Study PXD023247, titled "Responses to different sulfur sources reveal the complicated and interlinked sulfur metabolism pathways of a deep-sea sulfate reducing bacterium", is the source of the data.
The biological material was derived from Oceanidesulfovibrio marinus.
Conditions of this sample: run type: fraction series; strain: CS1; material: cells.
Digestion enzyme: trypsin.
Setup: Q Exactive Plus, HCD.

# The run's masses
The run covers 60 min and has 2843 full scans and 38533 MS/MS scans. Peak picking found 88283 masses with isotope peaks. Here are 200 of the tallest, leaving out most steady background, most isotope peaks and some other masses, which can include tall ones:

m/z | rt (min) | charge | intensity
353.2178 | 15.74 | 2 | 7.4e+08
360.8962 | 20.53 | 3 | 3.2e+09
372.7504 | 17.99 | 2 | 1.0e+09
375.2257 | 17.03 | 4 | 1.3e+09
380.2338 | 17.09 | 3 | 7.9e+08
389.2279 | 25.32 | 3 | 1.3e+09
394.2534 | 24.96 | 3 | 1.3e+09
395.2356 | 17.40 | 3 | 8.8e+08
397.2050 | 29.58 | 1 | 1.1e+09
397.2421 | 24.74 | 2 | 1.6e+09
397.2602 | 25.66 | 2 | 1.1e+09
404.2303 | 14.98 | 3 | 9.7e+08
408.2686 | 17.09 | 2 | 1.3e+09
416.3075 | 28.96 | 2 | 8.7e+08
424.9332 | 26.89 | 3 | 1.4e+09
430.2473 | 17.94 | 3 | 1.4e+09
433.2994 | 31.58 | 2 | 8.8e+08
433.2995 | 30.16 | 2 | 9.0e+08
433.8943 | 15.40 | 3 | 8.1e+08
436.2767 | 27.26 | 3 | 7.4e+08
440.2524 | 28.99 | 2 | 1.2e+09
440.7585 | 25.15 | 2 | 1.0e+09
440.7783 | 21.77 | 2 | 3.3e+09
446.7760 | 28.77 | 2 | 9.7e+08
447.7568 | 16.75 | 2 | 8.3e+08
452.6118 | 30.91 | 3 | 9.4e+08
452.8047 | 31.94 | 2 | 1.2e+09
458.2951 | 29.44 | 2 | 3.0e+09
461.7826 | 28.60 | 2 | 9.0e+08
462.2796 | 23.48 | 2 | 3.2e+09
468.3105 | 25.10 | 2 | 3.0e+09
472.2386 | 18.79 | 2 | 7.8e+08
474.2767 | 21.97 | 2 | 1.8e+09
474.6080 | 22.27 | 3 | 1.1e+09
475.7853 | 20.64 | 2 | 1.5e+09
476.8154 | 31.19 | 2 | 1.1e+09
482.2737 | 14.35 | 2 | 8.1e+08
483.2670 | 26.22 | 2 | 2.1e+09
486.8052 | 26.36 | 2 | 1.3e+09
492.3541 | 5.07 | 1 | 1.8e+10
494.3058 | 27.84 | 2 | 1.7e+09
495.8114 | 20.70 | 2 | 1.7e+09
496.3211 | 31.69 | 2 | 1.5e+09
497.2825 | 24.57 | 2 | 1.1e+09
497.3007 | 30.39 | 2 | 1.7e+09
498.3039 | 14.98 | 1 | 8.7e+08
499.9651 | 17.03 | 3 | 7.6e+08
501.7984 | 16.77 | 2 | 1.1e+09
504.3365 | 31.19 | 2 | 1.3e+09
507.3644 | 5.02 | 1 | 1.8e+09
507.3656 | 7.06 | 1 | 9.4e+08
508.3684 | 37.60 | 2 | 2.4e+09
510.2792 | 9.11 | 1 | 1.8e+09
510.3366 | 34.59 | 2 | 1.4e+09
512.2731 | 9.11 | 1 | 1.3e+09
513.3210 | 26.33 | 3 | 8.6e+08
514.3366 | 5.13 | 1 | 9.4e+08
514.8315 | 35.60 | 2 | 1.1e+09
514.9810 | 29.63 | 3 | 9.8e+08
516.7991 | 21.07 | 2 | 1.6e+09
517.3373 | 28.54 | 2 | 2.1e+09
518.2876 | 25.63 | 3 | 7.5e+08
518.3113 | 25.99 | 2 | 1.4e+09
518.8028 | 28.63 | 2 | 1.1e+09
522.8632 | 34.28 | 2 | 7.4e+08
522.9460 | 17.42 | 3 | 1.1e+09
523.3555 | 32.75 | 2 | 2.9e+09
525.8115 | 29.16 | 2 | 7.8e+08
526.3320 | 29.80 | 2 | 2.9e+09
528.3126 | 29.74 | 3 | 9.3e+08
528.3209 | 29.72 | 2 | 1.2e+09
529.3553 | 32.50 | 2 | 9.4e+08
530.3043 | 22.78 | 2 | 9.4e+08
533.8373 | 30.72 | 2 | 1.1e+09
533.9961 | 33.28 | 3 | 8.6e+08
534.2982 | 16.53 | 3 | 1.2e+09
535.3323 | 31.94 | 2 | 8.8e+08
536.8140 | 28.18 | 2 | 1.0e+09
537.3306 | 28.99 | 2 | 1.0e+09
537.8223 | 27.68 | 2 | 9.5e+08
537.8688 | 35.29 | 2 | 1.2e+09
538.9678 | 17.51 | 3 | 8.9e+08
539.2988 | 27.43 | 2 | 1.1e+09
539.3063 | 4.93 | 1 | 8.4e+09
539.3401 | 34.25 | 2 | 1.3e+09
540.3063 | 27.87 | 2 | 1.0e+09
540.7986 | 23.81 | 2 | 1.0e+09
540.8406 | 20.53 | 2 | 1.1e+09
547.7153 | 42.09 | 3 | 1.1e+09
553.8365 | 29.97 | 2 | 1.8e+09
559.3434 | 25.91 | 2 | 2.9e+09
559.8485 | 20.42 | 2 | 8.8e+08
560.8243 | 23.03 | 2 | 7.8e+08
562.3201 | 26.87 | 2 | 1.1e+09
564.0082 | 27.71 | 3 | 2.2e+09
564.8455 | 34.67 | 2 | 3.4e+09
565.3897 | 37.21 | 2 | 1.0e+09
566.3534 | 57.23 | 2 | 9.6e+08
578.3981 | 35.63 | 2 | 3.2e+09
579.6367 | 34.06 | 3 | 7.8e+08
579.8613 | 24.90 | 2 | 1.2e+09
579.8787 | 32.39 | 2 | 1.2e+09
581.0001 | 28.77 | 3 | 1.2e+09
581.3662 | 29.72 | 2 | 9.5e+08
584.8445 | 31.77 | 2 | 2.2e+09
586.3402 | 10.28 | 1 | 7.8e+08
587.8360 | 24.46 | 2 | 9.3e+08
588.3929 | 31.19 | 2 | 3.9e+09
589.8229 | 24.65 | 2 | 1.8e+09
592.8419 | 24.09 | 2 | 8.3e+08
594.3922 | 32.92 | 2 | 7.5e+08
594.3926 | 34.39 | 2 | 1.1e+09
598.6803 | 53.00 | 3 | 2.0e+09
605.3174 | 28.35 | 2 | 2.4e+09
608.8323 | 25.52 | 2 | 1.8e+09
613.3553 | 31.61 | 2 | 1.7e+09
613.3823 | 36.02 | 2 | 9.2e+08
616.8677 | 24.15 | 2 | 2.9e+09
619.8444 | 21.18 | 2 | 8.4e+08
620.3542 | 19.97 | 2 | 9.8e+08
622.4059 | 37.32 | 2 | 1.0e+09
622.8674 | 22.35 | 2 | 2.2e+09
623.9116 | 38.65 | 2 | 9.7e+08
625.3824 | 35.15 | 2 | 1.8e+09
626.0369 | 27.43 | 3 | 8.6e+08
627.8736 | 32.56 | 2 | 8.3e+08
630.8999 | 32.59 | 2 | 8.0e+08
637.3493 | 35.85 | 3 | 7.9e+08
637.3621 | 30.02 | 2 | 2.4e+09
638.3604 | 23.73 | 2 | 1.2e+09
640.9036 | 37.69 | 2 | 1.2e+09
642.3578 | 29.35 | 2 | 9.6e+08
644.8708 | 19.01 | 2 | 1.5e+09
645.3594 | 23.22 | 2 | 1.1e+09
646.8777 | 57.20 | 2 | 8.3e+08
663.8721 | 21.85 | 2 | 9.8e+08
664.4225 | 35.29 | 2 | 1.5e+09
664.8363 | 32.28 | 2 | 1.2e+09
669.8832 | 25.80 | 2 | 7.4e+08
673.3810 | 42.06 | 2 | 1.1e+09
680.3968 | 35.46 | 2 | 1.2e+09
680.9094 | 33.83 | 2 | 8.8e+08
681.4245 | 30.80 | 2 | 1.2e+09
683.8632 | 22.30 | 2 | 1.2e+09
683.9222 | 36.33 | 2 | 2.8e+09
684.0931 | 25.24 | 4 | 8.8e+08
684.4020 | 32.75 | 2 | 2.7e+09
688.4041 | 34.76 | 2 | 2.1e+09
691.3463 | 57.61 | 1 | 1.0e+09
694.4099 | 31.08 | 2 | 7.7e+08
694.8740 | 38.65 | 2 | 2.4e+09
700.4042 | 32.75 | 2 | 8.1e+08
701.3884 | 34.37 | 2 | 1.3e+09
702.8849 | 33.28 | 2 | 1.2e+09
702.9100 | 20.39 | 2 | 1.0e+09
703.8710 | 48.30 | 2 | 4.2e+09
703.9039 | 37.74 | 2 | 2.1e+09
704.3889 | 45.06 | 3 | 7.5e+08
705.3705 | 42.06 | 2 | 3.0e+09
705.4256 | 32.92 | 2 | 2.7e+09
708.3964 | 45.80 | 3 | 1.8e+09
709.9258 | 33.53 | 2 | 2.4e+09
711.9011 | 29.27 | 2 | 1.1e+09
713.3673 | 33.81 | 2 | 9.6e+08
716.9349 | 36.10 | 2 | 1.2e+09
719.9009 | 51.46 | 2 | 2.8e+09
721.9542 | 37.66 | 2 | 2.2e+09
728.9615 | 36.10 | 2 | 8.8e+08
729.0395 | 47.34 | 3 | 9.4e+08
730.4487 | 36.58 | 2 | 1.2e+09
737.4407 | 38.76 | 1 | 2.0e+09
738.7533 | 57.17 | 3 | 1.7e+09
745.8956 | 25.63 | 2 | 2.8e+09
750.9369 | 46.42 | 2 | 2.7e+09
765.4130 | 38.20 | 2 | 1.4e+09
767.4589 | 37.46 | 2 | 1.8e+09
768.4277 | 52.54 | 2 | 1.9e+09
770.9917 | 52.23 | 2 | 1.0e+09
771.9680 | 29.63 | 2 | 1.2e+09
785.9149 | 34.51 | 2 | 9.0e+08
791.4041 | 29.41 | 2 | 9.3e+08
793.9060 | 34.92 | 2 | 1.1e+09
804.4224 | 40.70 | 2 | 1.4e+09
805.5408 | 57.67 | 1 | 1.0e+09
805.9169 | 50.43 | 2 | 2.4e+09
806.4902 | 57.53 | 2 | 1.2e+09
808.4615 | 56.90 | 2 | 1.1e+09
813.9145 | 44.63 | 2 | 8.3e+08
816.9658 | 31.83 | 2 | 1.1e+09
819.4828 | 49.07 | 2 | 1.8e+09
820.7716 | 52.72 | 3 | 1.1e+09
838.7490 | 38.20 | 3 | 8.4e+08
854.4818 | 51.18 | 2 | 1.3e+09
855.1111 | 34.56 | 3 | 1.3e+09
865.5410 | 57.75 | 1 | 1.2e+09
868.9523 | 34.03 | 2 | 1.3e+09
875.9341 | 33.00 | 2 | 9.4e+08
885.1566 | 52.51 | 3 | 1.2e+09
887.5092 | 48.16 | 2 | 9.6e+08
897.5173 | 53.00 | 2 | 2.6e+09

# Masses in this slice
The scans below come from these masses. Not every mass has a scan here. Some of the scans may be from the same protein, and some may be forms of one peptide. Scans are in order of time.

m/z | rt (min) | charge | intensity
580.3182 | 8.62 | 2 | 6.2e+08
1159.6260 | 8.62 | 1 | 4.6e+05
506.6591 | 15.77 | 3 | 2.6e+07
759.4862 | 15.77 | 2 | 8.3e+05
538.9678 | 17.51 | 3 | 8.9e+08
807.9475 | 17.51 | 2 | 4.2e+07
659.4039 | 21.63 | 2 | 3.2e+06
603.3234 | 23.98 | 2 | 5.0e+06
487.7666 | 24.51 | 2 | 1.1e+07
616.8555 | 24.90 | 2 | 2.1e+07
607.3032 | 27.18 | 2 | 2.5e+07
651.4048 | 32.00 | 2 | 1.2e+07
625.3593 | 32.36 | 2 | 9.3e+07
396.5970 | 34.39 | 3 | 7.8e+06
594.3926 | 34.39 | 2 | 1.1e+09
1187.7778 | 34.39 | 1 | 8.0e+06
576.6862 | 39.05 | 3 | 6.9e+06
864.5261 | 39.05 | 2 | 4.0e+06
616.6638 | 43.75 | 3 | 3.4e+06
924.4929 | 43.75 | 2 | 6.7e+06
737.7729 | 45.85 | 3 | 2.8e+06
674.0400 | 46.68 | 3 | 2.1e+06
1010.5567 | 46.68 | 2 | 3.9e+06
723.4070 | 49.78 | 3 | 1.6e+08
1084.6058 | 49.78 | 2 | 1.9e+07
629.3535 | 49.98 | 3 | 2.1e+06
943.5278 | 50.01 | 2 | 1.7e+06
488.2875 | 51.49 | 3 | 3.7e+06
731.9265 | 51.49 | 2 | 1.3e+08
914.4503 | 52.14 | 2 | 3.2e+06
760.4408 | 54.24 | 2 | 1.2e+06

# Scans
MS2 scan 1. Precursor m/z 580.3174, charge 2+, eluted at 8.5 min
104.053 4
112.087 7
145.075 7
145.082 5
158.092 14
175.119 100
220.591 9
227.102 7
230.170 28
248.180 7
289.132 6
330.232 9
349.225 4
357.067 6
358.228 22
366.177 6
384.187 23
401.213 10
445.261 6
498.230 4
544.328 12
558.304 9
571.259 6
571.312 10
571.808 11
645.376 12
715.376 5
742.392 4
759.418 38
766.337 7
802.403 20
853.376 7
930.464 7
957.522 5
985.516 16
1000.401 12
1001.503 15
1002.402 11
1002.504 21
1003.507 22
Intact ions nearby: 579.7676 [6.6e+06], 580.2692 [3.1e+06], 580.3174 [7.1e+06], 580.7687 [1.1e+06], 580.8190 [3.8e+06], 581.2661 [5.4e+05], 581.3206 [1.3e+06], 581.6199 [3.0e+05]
Fragment ions:
175.119	y1 +R
401.213	y3 +PE
715.376	y6 +VTN
802.403	y7 +S
358.228	b1 +[TMT6plex]-Q
445.261	b2 +S
544.328	b3 +V
645.376	b4 +T
759.418	b5 +N
985.516	b7 +PE
158.092	y1-17
384.187	y3-17
498.230	y4-17
742.392	b5-17
330.232	a1
957.522	a7
571.312	p-18(2+)
571.808	p-17(2+)
227.102	int(PE)
112.087	immonium R-17
230.170	tag ion
Peptide: [TMT6plex]-QSVTNPER 99%

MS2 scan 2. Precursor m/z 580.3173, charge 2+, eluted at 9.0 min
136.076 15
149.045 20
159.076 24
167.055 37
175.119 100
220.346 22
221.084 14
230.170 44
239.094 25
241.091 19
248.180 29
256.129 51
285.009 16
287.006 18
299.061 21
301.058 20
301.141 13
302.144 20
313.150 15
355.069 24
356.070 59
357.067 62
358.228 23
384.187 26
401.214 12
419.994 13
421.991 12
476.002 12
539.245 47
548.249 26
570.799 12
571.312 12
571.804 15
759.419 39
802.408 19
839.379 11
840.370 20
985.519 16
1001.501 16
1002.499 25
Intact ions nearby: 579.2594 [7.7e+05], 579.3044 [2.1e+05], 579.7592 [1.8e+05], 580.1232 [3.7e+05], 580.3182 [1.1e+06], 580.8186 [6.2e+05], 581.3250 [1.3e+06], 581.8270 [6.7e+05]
The same precursor as scan 1. Shared peaks include that scan's b1, b5, b7, y1, y3 and y7.
Fragment ions:
175.119	y1 +R
401.214	y3 +PE
802.408	y7
358.228	b1 +[TMT6plex]-Q
759.419	b5
985.519	b7 +PE
384.187	y3-17
571.312	p-18(2+)
571.804	p-17(2+)
313.150	int(TNP)
230.170	tag ion
Peptide: [TMT6plex]-QSVTNPER 90%

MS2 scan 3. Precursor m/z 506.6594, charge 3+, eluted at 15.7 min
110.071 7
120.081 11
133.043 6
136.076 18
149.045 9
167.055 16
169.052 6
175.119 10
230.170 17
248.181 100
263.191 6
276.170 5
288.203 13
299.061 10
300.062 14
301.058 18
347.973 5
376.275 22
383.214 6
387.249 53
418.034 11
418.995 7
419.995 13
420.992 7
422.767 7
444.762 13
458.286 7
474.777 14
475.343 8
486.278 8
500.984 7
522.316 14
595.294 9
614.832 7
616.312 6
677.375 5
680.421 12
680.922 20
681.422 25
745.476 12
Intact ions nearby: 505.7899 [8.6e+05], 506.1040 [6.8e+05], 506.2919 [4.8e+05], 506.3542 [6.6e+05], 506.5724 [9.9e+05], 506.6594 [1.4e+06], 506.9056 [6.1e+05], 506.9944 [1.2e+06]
Fragment ions:
376.275	y1 +K[TMT6plex]
475.343	y2 +V
745.476	y5 +AAQ
387.249	b3(2+) +[TMT6plex]-K[TMT6plex]AD
422.767	b4(2+) +A
458.286	b5(2+) +A
522.316	b6(2+) +Q
500.984	p-17(3+)
230.170	tag ion
Peptide: [TMT6plex]-K[TMT6plex]ADAAQVK[TMT6plex] 99%

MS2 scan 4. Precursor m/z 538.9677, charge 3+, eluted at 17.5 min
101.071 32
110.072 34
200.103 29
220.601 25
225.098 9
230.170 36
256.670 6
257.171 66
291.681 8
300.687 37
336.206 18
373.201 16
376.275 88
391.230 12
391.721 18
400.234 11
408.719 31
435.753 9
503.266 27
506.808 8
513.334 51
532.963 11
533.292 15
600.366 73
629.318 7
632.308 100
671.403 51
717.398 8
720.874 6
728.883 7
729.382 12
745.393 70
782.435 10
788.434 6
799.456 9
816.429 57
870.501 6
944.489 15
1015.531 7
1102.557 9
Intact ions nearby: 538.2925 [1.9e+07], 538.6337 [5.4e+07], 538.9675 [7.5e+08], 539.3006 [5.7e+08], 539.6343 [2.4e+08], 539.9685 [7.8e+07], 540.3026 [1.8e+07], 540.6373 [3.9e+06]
Fragment ions:
376.275	y1 +K[TMT6plex]
513.334	y2 +H
257.171	y2(2+)
600.366	y3 +S
300.687	y3(2+)
671.403	y4 +A
336.206	y4(2+)
799.456	y5 +Q
400.234	y5(2+)
870.501	y6 +A
435.753	y6(2+)
503.266	b3 +[TMT6plex]-ASD
632.308	b4 +E
745.393	b5 +L
816.429	b6 +A
944.489	b7 +Q
1015.531	b8 +A
1102.557	b9 +S
291.681	y3-18(2+)
782.435	y5-17
391.230	y5-18(2+)
391.721	y5-17(2+)
717.398	a5
788.434	a6
532.963	p-18(3+)
533.292	p-17(3+)
200.103	int(AQ)
225.098	int(SH)
101.071	immonium Q
110.072	immonium H
230.170	tag ion
Peptide: [TMT6plex]-ASDELAQASHK[TMT6plex] 99%

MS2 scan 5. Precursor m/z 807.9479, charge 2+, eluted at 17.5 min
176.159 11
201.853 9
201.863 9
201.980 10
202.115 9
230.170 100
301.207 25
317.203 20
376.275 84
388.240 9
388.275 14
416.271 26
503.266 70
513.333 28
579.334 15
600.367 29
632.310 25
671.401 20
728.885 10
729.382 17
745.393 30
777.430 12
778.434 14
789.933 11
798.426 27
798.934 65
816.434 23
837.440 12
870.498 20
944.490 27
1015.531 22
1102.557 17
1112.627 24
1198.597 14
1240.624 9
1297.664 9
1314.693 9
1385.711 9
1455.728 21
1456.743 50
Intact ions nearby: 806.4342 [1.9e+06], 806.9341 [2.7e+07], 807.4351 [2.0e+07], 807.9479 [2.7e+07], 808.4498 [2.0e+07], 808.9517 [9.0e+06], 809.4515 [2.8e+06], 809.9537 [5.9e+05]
Same neutral mass as scan 4, in a different charge state and at about the same time. Shared peaks include that scan's b7, b8, b9, y1, y2, y3, y4 and y6.
Fragment ions:
376.275	y1 +K[TMT6plex]
513.333	y2 +H
600.367	y3 +S
671.401	y4 +A
870.498	y6 +AQ
1112.627	y8 +EL
1314.693	y10 +SD
301.207	b1 +[TMT6plex]-A
388.240	b2 +S
503.266	b3 +D
632.310	b4 +E
745.393	b5 +L
816.434	b6 +A
944.490	b7 +Q
1015.531	b8 +A
1102.557	b9 +S
1297.664	y10-17
798.426	b6-18
798.934	p-18(2+)
230.170	tag ion
Peptide: [TMT6plex]-ASDELAQASHK[TMT6plex] 99%

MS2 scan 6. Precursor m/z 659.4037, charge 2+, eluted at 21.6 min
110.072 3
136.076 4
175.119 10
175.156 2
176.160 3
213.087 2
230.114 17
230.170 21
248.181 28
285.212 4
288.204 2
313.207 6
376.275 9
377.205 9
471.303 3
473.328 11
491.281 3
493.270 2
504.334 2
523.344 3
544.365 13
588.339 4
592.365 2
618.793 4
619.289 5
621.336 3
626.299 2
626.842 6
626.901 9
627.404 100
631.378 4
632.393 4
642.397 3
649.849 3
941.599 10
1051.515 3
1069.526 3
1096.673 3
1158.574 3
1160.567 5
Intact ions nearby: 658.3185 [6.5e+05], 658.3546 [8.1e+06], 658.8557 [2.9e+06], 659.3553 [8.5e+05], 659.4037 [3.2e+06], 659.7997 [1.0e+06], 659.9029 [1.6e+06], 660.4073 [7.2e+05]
Fragment ions:
376.275	y1 +K[TMT6plex]
504.334	y2 +Q
632.393	y3 +Q
941.599	y6 +PLV
471.303	y6(2+)
377.205	b1 +[TMT6plex]-M[Oxidation]
523.344	b3-64
627.404	p-64(2+)
230.170	tag ion
Peptide: [TMT6plex]-M[Oxidation]PLVQQK[TMT6plex] 90%

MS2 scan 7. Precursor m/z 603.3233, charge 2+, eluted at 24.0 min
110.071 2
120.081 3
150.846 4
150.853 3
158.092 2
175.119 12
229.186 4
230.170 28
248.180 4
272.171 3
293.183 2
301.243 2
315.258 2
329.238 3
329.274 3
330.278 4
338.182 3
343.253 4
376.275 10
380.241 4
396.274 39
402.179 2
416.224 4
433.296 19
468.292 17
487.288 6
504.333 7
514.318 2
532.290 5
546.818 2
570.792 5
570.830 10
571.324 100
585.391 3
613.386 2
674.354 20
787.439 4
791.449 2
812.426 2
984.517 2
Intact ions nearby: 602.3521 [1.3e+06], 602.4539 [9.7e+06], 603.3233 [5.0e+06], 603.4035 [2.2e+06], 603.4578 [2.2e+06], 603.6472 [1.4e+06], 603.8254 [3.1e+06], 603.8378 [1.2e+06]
Fragment ions:
175.119	y1 +R
532.290	y4 +LPM[Oxidation]
343.253	b1 +[TMT6plex]-L
674.354	b4 +SED
787.439	b5 +L
158.092	y1-17
402.179	y3-17
468.292	y4-64
315.258	a1
571.324	p-64(2+)
230.170	tag ion
Peptide: [TMT6plex]-LSEDLPM[Oxidation]R 90%

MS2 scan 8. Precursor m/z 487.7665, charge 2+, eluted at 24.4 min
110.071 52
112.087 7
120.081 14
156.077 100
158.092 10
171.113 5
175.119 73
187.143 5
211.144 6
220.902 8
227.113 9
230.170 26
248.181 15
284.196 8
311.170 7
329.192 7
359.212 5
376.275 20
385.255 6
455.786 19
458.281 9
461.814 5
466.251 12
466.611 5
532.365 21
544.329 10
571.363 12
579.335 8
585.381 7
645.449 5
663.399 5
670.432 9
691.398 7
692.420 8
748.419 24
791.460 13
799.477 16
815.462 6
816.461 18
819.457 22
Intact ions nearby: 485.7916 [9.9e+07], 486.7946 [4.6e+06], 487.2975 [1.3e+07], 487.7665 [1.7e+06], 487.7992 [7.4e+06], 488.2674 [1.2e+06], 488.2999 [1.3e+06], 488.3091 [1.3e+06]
Fragment ions:
156.077	y1 +H
227.113	y2 +A
544.329	b4
691.398	b5 +F
748.419	b6 +G
819.457	b7 +A
663.399	a5
791.460	a7
110.071	immonium H
120.081	immonium F
230.170	tag ion
Peptide: [TMT6plex]-GLSGFGAH 95%

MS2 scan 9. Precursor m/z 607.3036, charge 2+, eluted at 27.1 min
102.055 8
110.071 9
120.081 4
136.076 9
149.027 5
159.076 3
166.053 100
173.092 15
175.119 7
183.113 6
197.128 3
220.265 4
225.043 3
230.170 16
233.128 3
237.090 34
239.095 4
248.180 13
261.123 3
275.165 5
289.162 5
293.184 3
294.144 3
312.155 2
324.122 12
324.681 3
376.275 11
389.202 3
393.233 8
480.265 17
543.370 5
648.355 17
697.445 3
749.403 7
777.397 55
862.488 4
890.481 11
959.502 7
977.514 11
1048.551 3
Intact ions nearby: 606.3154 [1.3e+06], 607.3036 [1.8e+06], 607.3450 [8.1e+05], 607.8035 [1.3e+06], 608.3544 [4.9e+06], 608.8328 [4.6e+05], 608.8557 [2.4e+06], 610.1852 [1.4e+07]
Fragment ions:
166.053	y1 +M[Oxidation]
237.090	y2 +A
324.122	y3 +S
393.233	b1 +[TMT6plex]-Y
480.265	b2 +S
648.355	b4 +PA
777.397	b5 +E
890.481	b6 +I
977.514	b7 +S
1048.551	b8 +A
173.092	y2-64
959.502	b7-18
749.403	a5
862.488	a6
159.076	int(SA)
102.055	immonium E
136.076	immonium Y
230.170	tag ion
Peptide: [TMT6plex]-YSPAEISAM[Oxidation] 99%

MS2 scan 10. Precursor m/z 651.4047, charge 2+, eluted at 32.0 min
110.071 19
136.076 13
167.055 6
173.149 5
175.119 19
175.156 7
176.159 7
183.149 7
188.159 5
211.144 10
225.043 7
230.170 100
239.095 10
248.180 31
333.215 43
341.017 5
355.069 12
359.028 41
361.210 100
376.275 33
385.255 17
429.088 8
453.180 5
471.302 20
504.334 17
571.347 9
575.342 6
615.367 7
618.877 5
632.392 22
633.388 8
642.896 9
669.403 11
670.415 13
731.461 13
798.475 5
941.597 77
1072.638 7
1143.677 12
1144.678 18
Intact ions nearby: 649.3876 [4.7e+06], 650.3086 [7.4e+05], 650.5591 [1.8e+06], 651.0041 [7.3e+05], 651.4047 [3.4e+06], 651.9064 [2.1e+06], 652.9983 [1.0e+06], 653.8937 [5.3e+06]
Compared with scan 6, this peptide measures about 16.00 Da lighter. Shared peaks include that scan's y1, y2, y3, y6 and y6(2+). Moved by the same mass: scan 6's b1 to 361.210.
Fragment ions:
376.275	y1 +K[TMT6plex]
504.334	y2 +Q
632.392	y3 +Q
731.461	y4 +V
941.597	y6 +PL
471.302	y6(2+)
361.210	b1 +[TMT6plex]-M
571.347	b3 +PL
670.415	b4 +V
798.475	b5 +Q
615.367	y3-17
333.215	a1
642.896	p-17(2+)
183.149	int(PL-28)
211.144	int(PL)
230.170	tag ion
Peptide: [TMT6plex]-MPLVQQK[TMT6plex] 99%

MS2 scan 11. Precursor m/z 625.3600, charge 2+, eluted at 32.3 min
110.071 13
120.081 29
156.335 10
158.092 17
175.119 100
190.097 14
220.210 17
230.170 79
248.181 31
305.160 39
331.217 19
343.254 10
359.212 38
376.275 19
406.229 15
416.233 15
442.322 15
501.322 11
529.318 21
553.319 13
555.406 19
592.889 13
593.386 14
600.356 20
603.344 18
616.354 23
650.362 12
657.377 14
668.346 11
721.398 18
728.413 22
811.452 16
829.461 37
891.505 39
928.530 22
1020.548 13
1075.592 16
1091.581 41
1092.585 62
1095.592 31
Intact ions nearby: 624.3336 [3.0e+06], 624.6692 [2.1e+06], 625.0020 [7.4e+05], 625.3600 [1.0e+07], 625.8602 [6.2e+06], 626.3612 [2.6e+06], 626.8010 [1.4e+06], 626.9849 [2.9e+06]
Fragment ions:
175.119	y1 +R
650.362	y6
721.398	y7 +A
891.505	y9 +GL
359.212	b1 +[TMT6plex]-E
416.233	b2 +G
529.318	b3 +L
600.356	b4 +A
657.377	b5 +G
728.413	b6 +A
829.461	b7 +T
928.530	b8 +V
1075.592	b9 +F
158.092	y1-17
305.160	y2-17
811.452	b7-18
331.217	a1
501.322	a3
616.354	p-18(2+)
120.081	immonium F
230.170	tag ion
Peptide: [TMT6plex]-EGLAGATVFR 99%

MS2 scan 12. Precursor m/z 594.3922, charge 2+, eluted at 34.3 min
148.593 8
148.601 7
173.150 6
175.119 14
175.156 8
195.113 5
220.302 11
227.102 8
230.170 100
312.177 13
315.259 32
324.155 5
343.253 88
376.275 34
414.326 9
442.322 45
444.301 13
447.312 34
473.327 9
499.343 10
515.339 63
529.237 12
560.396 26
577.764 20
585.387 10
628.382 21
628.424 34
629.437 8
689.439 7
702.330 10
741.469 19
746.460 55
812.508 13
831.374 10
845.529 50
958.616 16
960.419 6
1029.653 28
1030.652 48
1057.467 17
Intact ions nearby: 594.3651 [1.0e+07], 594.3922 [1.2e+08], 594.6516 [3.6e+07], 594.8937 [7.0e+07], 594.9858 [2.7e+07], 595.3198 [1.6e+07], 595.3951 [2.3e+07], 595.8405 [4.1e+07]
Fragment ions:
376.275	y1 +K[TMT6plex]
447.312	y2 +A
560.396	y3 +I
689.439	y4 +E
746.460	y5 +G
845.529	y6 +V
343.253	b1 +[TMT6plex]-L
442.322	b2 +V
499.343	b3 +G
628.382	b4 +E
741.469	b5 +I
812.508	b6 +A
315.259	a1
414.326	a2
585.387	p-18(2+)
230.170	tag ion
Peptide: [TMT6plex]-LVGEIAK[TMT6plex] 99%
Likely co-fragmented peptide: [TMT6plex]-TLAIPPEEGFGEHR, charge 3, m/z 594.65; its peaks: y1 175.119, y2 312.177, b2 444.301, b3 515.339, b4 628.424, y6 702.330, y7 831.374, y8 960.419, y9 1057.467

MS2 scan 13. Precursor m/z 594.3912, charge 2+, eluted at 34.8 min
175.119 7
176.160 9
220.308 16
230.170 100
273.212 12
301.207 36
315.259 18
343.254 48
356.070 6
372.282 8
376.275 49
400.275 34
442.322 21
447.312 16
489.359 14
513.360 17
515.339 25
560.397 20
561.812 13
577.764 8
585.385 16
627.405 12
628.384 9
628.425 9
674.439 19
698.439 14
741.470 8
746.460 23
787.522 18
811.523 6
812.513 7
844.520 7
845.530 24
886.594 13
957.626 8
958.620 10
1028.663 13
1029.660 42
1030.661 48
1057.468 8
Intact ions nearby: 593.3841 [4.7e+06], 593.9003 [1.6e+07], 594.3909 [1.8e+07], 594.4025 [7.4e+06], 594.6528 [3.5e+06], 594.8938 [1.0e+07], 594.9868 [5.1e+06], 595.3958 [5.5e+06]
Same precursor as scan 12. Recurring here: scan 12's b4, b5, b6, y1, y2, y3, y5 and y6.
Fragment ions:
376.275	y1 +K[TMT6plex]
447.312	y2 +A
560.397	y3 +I
746.460	y5 +GE
845.530	y6 +V
343.254	b1 +[TMT6plex]-L
442.322	b2 +V
628.384	b4 +GE
741.470	b5 +I
812.513	b6 +A
315.259	a1
585.385	p-18(2+)
230.170	tag ion
Peptide: [TMT6plex]-LVGEIAK[TMT6plex] 85%; or [TMT6plex]-IVEGIAK[TMT6plex] 15%

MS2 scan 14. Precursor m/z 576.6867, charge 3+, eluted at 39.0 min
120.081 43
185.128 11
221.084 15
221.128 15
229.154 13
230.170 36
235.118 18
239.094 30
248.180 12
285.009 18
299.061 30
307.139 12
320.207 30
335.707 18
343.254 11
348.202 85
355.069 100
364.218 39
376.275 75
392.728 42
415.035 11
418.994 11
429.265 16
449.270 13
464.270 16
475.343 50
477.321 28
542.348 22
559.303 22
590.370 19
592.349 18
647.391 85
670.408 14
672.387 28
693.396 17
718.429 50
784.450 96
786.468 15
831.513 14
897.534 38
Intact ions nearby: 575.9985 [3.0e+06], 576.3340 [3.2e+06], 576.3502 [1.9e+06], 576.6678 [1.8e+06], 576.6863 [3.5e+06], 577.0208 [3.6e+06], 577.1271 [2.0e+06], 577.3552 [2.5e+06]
Fragment ions:
376.275	y1 +K[TMT6plex]
475.343	y2 +V
590.370	y3 +D
647.391	y4 +G
718.429	y5 +A
831.513	y6 +L
429.265	b3 +[TMT6plex]-GAA
542.348	b4 +I
670.408	b5 +Q
784.450	b7 +GG
897.534	b8 +I
230.170	tag ion
Peptide: [TMT6plex]-GAAIQGGILAGDVK[TMT6plex] 99%

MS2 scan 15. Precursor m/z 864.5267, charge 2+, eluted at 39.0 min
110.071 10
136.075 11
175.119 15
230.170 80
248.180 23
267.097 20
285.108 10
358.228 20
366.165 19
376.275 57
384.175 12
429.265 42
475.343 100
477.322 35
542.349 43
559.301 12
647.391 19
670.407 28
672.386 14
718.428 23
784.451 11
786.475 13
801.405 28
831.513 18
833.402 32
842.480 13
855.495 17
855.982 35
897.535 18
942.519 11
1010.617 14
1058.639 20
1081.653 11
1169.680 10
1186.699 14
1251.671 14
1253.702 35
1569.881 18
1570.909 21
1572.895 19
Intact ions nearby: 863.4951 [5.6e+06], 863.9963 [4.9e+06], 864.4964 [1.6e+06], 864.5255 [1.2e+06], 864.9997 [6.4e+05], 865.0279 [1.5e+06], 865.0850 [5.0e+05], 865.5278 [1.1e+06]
Same neutral mass as scan 14, at another charge and at about the same time. Shared peaks include that scan's b5, b7, b8, y1, y2, y4, y5 and y6.
Fragment ions:
376.275	y1 +K[TMT6plex]
475.343	y2 +V
647.391	y4 +GD
718.428	y5 +A
831.513	y6 +L
1058.639	y9 +GGI
1186.699	y10 +Q
358.228	b2 +[TMT6plex]-GA
429.265	b3 +A
542.349	b4 +I
670.407	b5 +Q
784.451	b7 +GG
897.535	b8 +I
1010.617	b9 +L
1081.653	b10 +A
1253.702	b12 +GD
1169.680	y10-17
230.170	tag ion
Peptide: [TMT6plex]-GAAIQGGILAGDVK[TMT6plex] 99%

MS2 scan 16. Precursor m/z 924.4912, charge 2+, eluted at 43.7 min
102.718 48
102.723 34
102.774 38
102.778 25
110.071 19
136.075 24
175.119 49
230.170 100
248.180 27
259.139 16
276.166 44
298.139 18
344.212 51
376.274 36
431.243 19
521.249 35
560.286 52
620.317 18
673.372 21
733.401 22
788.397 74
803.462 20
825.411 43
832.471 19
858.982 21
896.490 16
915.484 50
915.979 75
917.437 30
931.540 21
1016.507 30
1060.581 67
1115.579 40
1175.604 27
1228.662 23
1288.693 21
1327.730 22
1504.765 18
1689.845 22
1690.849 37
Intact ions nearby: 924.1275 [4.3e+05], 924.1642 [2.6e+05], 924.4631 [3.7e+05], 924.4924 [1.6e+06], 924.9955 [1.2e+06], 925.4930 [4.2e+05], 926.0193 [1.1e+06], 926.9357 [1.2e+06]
Fragment ions:
175.119	y1 +R
276.166	y2 +T
521.249	y5 +GGM
620.317	y6 +V
733.401	y7 +L
832.471	y8 +V
931.540	y9 +V
1060.581	y10 +E
1175.604	y11 +D
1288.693	y12 +I
1504.765	y14 +SE
344.212	b1 +[TMT6plex]-N
431.243	b2 +S
560.286	b3 +E
673.372	b4 +I
788.397	b5 +D
917.437	b6 +E
1016.507	b7 +V
1115.579	b8 +V
1228.662	b9 +L
1327.730	b10 +V
259.139	y2-17
915.484	p-18(2+)
915.979	p-17(2+)
230.170	tag ion
Peptide: [TMT6plex]-NSEIDEVVLVGGMTR 99%

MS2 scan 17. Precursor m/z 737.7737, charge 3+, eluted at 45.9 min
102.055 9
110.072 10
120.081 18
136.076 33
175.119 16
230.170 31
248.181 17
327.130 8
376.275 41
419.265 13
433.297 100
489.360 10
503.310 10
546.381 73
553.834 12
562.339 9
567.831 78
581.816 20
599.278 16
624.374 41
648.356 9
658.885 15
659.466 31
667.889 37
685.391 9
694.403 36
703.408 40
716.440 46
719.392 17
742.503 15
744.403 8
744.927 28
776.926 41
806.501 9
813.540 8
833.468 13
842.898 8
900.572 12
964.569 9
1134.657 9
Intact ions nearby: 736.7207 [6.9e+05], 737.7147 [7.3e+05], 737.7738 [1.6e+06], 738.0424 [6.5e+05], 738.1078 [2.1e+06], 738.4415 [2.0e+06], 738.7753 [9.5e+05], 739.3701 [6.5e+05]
Fragment ions:
376.275	y1 +K[TMT6plex]
433.297	y2 +G
546.381	y3 +L
659.466	y4 +I
806.501	y5 +M[Oxidation]
964.569	y7 +SA
419.265	b3(2+) +[TMT6plex]-K[TMT6plex]YS
503.310	b5(2+) +PA
1134.657	b6 +E
567.831	b6(2+)
624.374	b7(2+) +I
667.889	b8(2+) +S
703.408	b9(2+) +A
776.926	b10(2+) +M[Oxidation]
833.468	b11(2+) +I
742.503	y5-64
813.540	y6-64
900.572	y7-64
658.885	b8-18(2+)
694.403	b9-18(2+)
716.440	p-64(3+)
102.055	immonium E
136.076	immonium Y
230.170	tag ion
Peptide: [TMT6plex]-K[TMT6plex]YSPAEISAM[Oxidation]ILGK[TMT6plex] 99%

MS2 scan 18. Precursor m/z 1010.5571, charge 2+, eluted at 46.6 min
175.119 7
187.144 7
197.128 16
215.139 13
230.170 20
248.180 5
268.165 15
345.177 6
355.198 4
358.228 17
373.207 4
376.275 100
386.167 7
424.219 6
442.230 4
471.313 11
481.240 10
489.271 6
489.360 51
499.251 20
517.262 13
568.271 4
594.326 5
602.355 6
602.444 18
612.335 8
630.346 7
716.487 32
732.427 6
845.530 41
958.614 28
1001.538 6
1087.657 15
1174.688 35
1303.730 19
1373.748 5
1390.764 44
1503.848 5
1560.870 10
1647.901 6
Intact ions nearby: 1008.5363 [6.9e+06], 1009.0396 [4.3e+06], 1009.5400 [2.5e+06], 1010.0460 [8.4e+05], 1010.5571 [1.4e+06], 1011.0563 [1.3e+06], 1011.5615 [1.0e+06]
Fragment ions:
376.275	y1 +K[TMT6plex]
489.360	y2 +I
602.444	y3 +L
716.487	y4 +N
845.530	y5 +E
958.614	y6 +I
1087.657	y7 +E
1174.688	y8 +S
1303.730	y9 +E
1390.764	y10 +S
1503.848	y11 +L
1560.870	y12 +G
1647.901	y13 +S
215.139	b2 +IT
373.207	b4 +AS
517.262	b6 +SG
630.346	b7 +L
1373.748	y10-17
197.128	b2-18
268.165	b3-18
355.198	b4-18
442.230	b5-18
499.251	b6-18
612.335	b7-18
187.144	a2
489.271	a6
602.355	a7
345.177	int(SSGL)
230.170	tag ion
Peptide: ITASSGLSESEIENLIK[TMT6plex] 99%

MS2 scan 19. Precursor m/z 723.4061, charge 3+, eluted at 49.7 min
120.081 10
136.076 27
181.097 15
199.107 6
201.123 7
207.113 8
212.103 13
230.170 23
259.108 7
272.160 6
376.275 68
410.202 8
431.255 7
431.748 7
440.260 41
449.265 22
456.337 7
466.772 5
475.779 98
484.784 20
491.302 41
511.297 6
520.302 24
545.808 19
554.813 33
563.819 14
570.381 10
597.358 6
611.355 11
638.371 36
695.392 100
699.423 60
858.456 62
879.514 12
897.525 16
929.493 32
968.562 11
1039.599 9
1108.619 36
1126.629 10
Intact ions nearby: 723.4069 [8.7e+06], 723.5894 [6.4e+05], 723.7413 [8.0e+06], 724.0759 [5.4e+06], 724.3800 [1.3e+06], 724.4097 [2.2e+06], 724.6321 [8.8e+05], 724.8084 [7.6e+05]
Fragment ions:
376.275	y1 +K[TMT6plex]
491.302	y2 +D
638.371	y3 +F
695.392	y4 +G
858.456	y5 +Y
929.493	y6 +A
456.337	b2 +[TMT6plex]-II
570.381	b3 +N
699.423	b4 +E
897.525	b6 +PT
968.562	b7 +A
1039.599	b8 +A
1126.629	b9 +S
879.514	b6-18
1108.619	b9-18
181.097	int(PT-18)
199.107	int(PT)
201.123	int(SL)
272.160	int(ASL)
120.081	immonium F
136.076	immonium Y
230.170	tag ion
Peptide: [TMT6plex]-IINEPTAASLAYGFDK[TMT6plex] 99%

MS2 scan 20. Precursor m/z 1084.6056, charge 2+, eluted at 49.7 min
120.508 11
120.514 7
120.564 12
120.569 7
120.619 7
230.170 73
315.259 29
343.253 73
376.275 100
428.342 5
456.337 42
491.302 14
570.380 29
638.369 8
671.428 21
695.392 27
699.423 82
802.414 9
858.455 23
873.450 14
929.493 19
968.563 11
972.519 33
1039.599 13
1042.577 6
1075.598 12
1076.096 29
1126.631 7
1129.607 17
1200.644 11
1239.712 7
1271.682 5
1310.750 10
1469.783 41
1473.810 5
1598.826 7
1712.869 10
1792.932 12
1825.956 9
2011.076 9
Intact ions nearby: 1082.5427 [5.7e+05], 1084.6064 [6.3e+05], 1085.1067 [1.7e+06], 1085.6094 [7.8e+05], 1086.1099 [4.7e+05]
Same neutral mass as scan 19, in a different charge state and at about the same time. Recurring here: that scan's b8, b9, y1, y2, y3, y4, y5 and y6.
Fragment ions:
376.275	y1 +K[TMT6plex]
491.302	y2 +D
638.369	y3 +F
695.392	y4 +G
858.455	y5 +Y
929.493	y6 +A
1042.577	y7 +L
1129.607	y8 +S
1200.644	y9 +A
1271.682	y10 +A
1469.783	y12 +PT
1598.826	y13 +E
1712.869	y14 +N
1825.956	y15 +I
343.253	b1 +[TMT6plex]-I
456.337	b2 +I
570.380	b3 +N
699.423	b4 +E
968.563	b7 +PTA
1039.599	b8 +A
1126.631	b9 +S
1239.712	b10 +L
1310.750	b11 +A
1473.810	b12 +Y
1792.932	b15 +GFD
315.259	a1
428.342	a2
671.428	a4
1075.598	p-18(2+)
1076.096	p-17(2+)
230.170	tag ion
Peptide: [TMT6plex]-IINEPTAASLAYGFDK[TMT6plex] 99%

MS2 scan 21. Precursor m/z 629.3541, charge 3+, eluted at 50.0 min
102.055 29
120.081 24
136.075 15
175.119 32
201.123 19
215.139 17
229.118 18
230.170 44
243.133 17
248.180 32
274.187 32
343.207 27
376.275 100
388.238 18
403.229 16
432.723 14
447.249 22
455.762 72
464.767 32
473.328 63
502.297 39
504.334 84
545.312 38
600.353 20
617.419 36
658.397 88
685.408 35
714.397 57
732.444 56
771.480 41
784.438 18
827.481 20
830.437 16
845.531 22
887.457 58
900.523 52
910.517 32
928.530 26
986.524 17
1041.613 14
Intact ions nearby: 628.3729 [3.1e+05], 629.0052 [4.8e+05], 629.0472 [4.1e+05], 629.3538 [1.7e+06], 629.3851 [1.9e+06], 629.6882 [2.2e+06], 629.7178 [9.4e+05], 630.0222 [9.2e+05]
Fragment ions:
175.119	y1 +R
274.187	y2 +V
403.229	y3 +E
502.297	y4 +V
830.437	y7 +DNV
887.457	y8 +G
986.524	y9 +V
545.312	b3 +[TMT6plex]-DIS
658.397	b4 +I
771.480	b5 +L
900.523	b6 +E
102.055	immonium E
230.170	tag ion
Peptide: [TMT6plex]-DISILEVGDNVVEVR 99%

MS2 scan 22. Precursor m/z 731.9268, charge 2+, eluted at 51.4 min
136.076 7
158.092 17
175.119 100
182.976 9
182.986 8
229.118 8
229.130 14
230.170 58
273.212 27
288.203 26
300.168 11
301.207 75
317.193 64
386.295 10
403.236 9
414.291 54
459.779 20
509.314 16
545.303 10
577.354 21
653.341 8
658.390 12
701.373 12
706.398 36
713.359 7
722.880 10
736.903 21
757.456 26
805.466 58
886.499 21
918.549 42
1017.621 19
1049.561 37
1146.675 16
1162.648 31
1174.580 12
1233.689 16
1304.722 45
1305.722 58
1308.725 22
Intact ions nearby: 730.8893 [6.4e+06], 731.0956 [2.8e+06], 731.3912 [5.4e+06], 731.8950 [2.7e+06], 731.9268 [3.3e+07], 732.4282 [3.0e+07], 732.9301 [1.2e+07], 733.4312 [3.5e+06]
Fragment ions:
175.119	y1 +R
317.193	y3 +AA
545.303	y5 +VE
658.390	y6 +I
757.456	y7 +V
886.499	y8 +E
1049.561	y9 +Y
1162.648	y10 +L
301.207	b1 +[TMT6plex]-A
414.291	b2 +L
577.354	b3 +Y
706.398	b4 +E
805.466	b5 +V
918.549	b6 +I
1017.621	b7 +V
158.092	y1-17
229.130	y2-17
300.168	y3-17
273.212	a1
386.295	a2
229.118	int(EV)
136.076	immonium Y
230.170	tag ion
Peptide: [TMT6plex]-ALYEVIVEAAR 99%

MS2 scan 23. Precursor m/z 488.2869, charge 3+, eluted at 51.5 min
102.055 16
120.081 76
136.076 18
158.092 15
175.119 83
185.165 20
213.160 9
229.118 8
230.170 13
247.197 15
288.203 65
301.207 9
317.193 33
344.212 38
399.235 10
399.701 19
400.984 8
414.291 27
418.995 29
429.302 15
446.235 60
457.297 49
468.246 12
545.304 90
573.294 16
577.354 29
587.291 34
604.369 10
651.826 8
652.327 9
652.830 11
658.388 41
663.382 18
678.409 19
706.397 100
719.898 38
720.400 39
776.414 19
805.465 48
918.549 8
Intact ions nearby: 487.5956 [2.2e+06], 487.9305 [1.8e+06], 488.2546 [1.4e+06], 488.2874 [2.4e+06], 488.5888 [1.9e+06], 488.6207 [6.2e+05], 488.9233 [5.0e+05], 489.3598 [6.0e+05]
Same neutral mass as scan 22, at another charge and at about the same time. Shared peaks include scan 22's b3, b4, b5, b6, y1, y3, y5 and y6.
Fragment ions:
175.119	y1 +R
317.193	y3 +AA
446.235	y4 +E
545.304	y5 +V
658.388	y6 +I
301.207	b1 +[TMT6plex]-A
414.291	b2 +L
577.354	b3 +Y
706.397	b4 +E
805.465	b5 +V
918.549	b6 +I
158.092	y1-17
185.165	int(VI-28)
213.160	int(VI)
229.118	int(EV)
102.055	immonium E
136.076	immonium Y
230.170	tag ion
Peptide: [TMT6plex]-ALYEVIVEAAR 99%

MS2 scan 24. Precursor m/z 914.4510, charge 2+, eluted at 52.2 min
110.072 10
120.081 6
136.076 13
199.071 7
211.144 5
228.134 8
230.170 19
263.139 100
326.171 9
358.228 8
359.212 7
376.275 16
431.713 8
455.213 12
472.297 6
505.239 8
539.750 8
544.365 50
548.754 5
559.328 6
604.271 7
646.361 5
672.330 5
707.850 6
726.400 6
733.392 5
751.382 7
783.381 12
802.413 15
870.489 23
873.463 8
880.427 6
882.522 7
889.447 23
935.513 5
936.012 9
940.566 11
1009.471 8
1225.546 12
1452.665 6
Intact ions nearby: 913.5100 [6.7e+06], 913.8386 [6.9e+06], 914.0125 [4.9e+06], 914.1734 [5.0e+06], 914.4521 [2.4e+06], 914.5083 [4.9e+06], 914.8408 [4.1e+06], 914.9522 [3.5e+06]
Fragment ions:
263.139	y2 +PF
359.212	b1 +[TMT6plex]-E
472.297	b2 +L
559.328	b3 +S
646.361	b4 +S
733.392	b5 +S
880.427	b6 +M[Oxidation]
1009.471	b7 +E
1225.546	b9 +SE
1452.665	b11 +IN
120.081	immonium F
230.170	tag ion
Peptide: [TMT6plex]-ELSSSM[Oxidation]ESEINLPF 99%

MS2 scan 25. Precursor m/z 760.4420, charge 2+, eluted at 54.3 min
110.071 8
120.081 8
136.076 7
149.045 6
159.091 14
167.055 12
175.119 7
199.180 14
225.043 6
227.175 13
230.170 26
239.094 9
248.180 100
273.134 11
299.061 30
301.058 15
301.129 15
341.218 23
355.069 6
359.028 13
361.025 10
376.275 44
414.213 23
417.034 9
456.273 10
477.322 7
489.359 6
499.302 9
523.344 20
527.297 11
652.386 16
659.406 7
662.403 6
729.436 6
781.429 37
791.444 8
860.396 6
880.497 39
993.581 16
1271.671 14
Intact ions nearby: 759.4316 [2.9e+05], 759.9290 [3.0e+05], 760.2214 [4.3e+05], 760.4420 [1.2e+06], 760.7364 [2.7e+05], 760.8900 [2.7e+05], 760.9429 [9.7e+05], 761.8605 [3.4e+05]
Fragment ions:
376.275	y1 +K[TMT6plex]
523.344	y2 +F
652.386	y3 +E
781.429	y4 +E
880.497	y5 +V
993.581	y6 +L
227.175	b2 +II
341.218	b3 +N
527.297	b4 +W
199.180	a2
499.302	a4
414.213	int(INW)
120.081	immonium F
159.091	immonium W
230.170	tag ion
Peptide: IINWLVEEFK[TMT6plex] 99%

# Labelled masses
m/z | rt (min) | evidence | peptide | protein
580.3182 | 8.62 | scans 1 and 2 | [TMT6plex]-QSVTNPER | dnaK
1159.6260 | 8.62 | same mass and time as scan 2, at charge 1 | [TMT6plex]-QSVTNPER | dnaK
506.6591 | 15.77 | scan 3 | [TMT6plex]-K[TMT6plex]ADAAQVK[TMT6plex] | dnaK
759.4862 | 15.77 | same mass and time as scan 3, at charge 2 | [TMT6plex]-K[TMT6plex]ADAAQVK[TMT6plex] | dnaK
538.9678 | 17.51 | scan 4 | [TMT6plex]-ASDELAQASHK[TMT6plex] | dnaK
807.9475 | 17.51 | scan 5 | [TMT6plex]-ASDELAQASHK[TMT6plex] | dnaK
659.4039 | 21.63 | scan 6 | [TMT6plex]-M[Oxidation]PLVQQK[TMT6plex] | dnaK
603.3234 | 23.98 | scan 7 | [TMT6plex]-LSEDLPM[Oxidation]R | DUF190 domain-containing protein (A0A6P1ZK95)
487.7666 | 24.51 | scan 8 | [TMT6plex]-GLSGFGAH | DUF190 domain-containing protein (A0A6P1ZK95)
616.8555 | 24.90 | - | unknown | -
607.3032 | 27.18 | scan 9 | [TMT6plex]-YSPAEISAM[Oxidation] | dnaK
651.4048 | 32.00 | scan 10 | [TMT6plex]-MPLVQQK[TMT6plex] | dnaK
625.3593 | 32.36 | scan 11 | [TMT6plex]-EGLAGATVFR | DUF190 domain-containing protein (A0A6P1ZK95)
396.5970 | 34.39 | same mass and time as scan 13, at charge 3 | [TMT6plex]-LVGEIAK[TMT6plex] | dnaK
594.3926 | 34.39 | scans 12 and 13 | [TMT6plex]-LVGEIAK[TMT6plex] | dnaK
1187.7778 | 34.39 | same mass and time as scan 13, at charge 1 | [TMT6plex]-LVGEIAK[TMT6plex] | dnaK
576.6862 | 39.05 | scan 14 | [TMT6plex]-GAAIQGGILAGDVK[TMT6plex] | dnaK
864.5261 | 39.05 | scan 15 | [TMT6plex]-GAAIQGGILAGDVK[TMT6plex] | dnaK
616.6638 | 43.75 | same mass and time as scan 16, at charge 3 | [TMT6plex]-NSEIDEVVLVGGMTR | dnaK
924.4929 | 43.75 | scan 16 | [TMT6plex]-NSEIDEVVLVGGMTR | dnaK
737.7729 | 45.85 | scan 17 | [TMT6plex]-K[TMT6plex]YSPAEISAM[Oxidation]ILGK[TMT6plex] | dnaK
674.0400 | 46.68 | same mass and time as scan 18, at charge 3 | ITASSGLSESEIENLIK[TMT6plex] | dnaK
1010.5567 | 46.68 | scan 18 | ITASSGLSESEIENLIK[TMT6plex] | dnaK
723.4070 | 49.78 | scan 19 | [TMT6plex]-IINEPTAASLAYGFDK[TMT6plex] | dnaK
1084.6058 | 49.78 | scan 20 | [TMT6plex]-IINEPTAASLAYGFDK[TMT6plex] | dnaK
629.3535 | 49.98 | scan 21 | [TMT6plex]-DISILEVGDNVVEVR | dnaK
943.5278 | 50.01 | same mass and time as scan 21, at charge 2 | [TMT6plex]-DISILEVGDNVVEVR | dnaK
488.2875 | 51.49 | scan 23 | [TMT6plex]-ALYEVIVEAAR | DUF190 domain-containing protein (A0A6P1ZK95)
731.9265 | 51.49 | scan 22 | [TMT6plex]-ALYEVIVEAAR | DUF190 domain-containing protein (A0A6P1ZK95)
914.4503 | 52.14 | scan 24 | [TMT6plex]-ELSSSM[Oxidation]ESEINLPF | dnaK
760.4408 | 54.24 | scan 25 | IINWLVEEFK[TMT6plex] | dnaK

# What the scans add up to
- Scans 1, 2, 3, 4, 5, 6, 9, 10, 12, 13, 14, 15, 16, 17, 18, 19, 20, 21, 24 and 25: 14 peptides of Chaperone protein DnaK (dnaK, A0A6P1ZEN0). These scans cover residues 48-54, 56-63, 75-82, 108-121, 167-182, 199-213, 230-239, 266-279, 325-346, 368-381, 495-511 and 581-591 of its 638 residues.
- Scans 7, 8, 11, 22 and 23: 4 peptides of DUF190 domain-containing protein (DQK91_07210, A0A6P1ZK95). These scans cover residues 27-37, 39-56 and 67-74 of its 117 residues.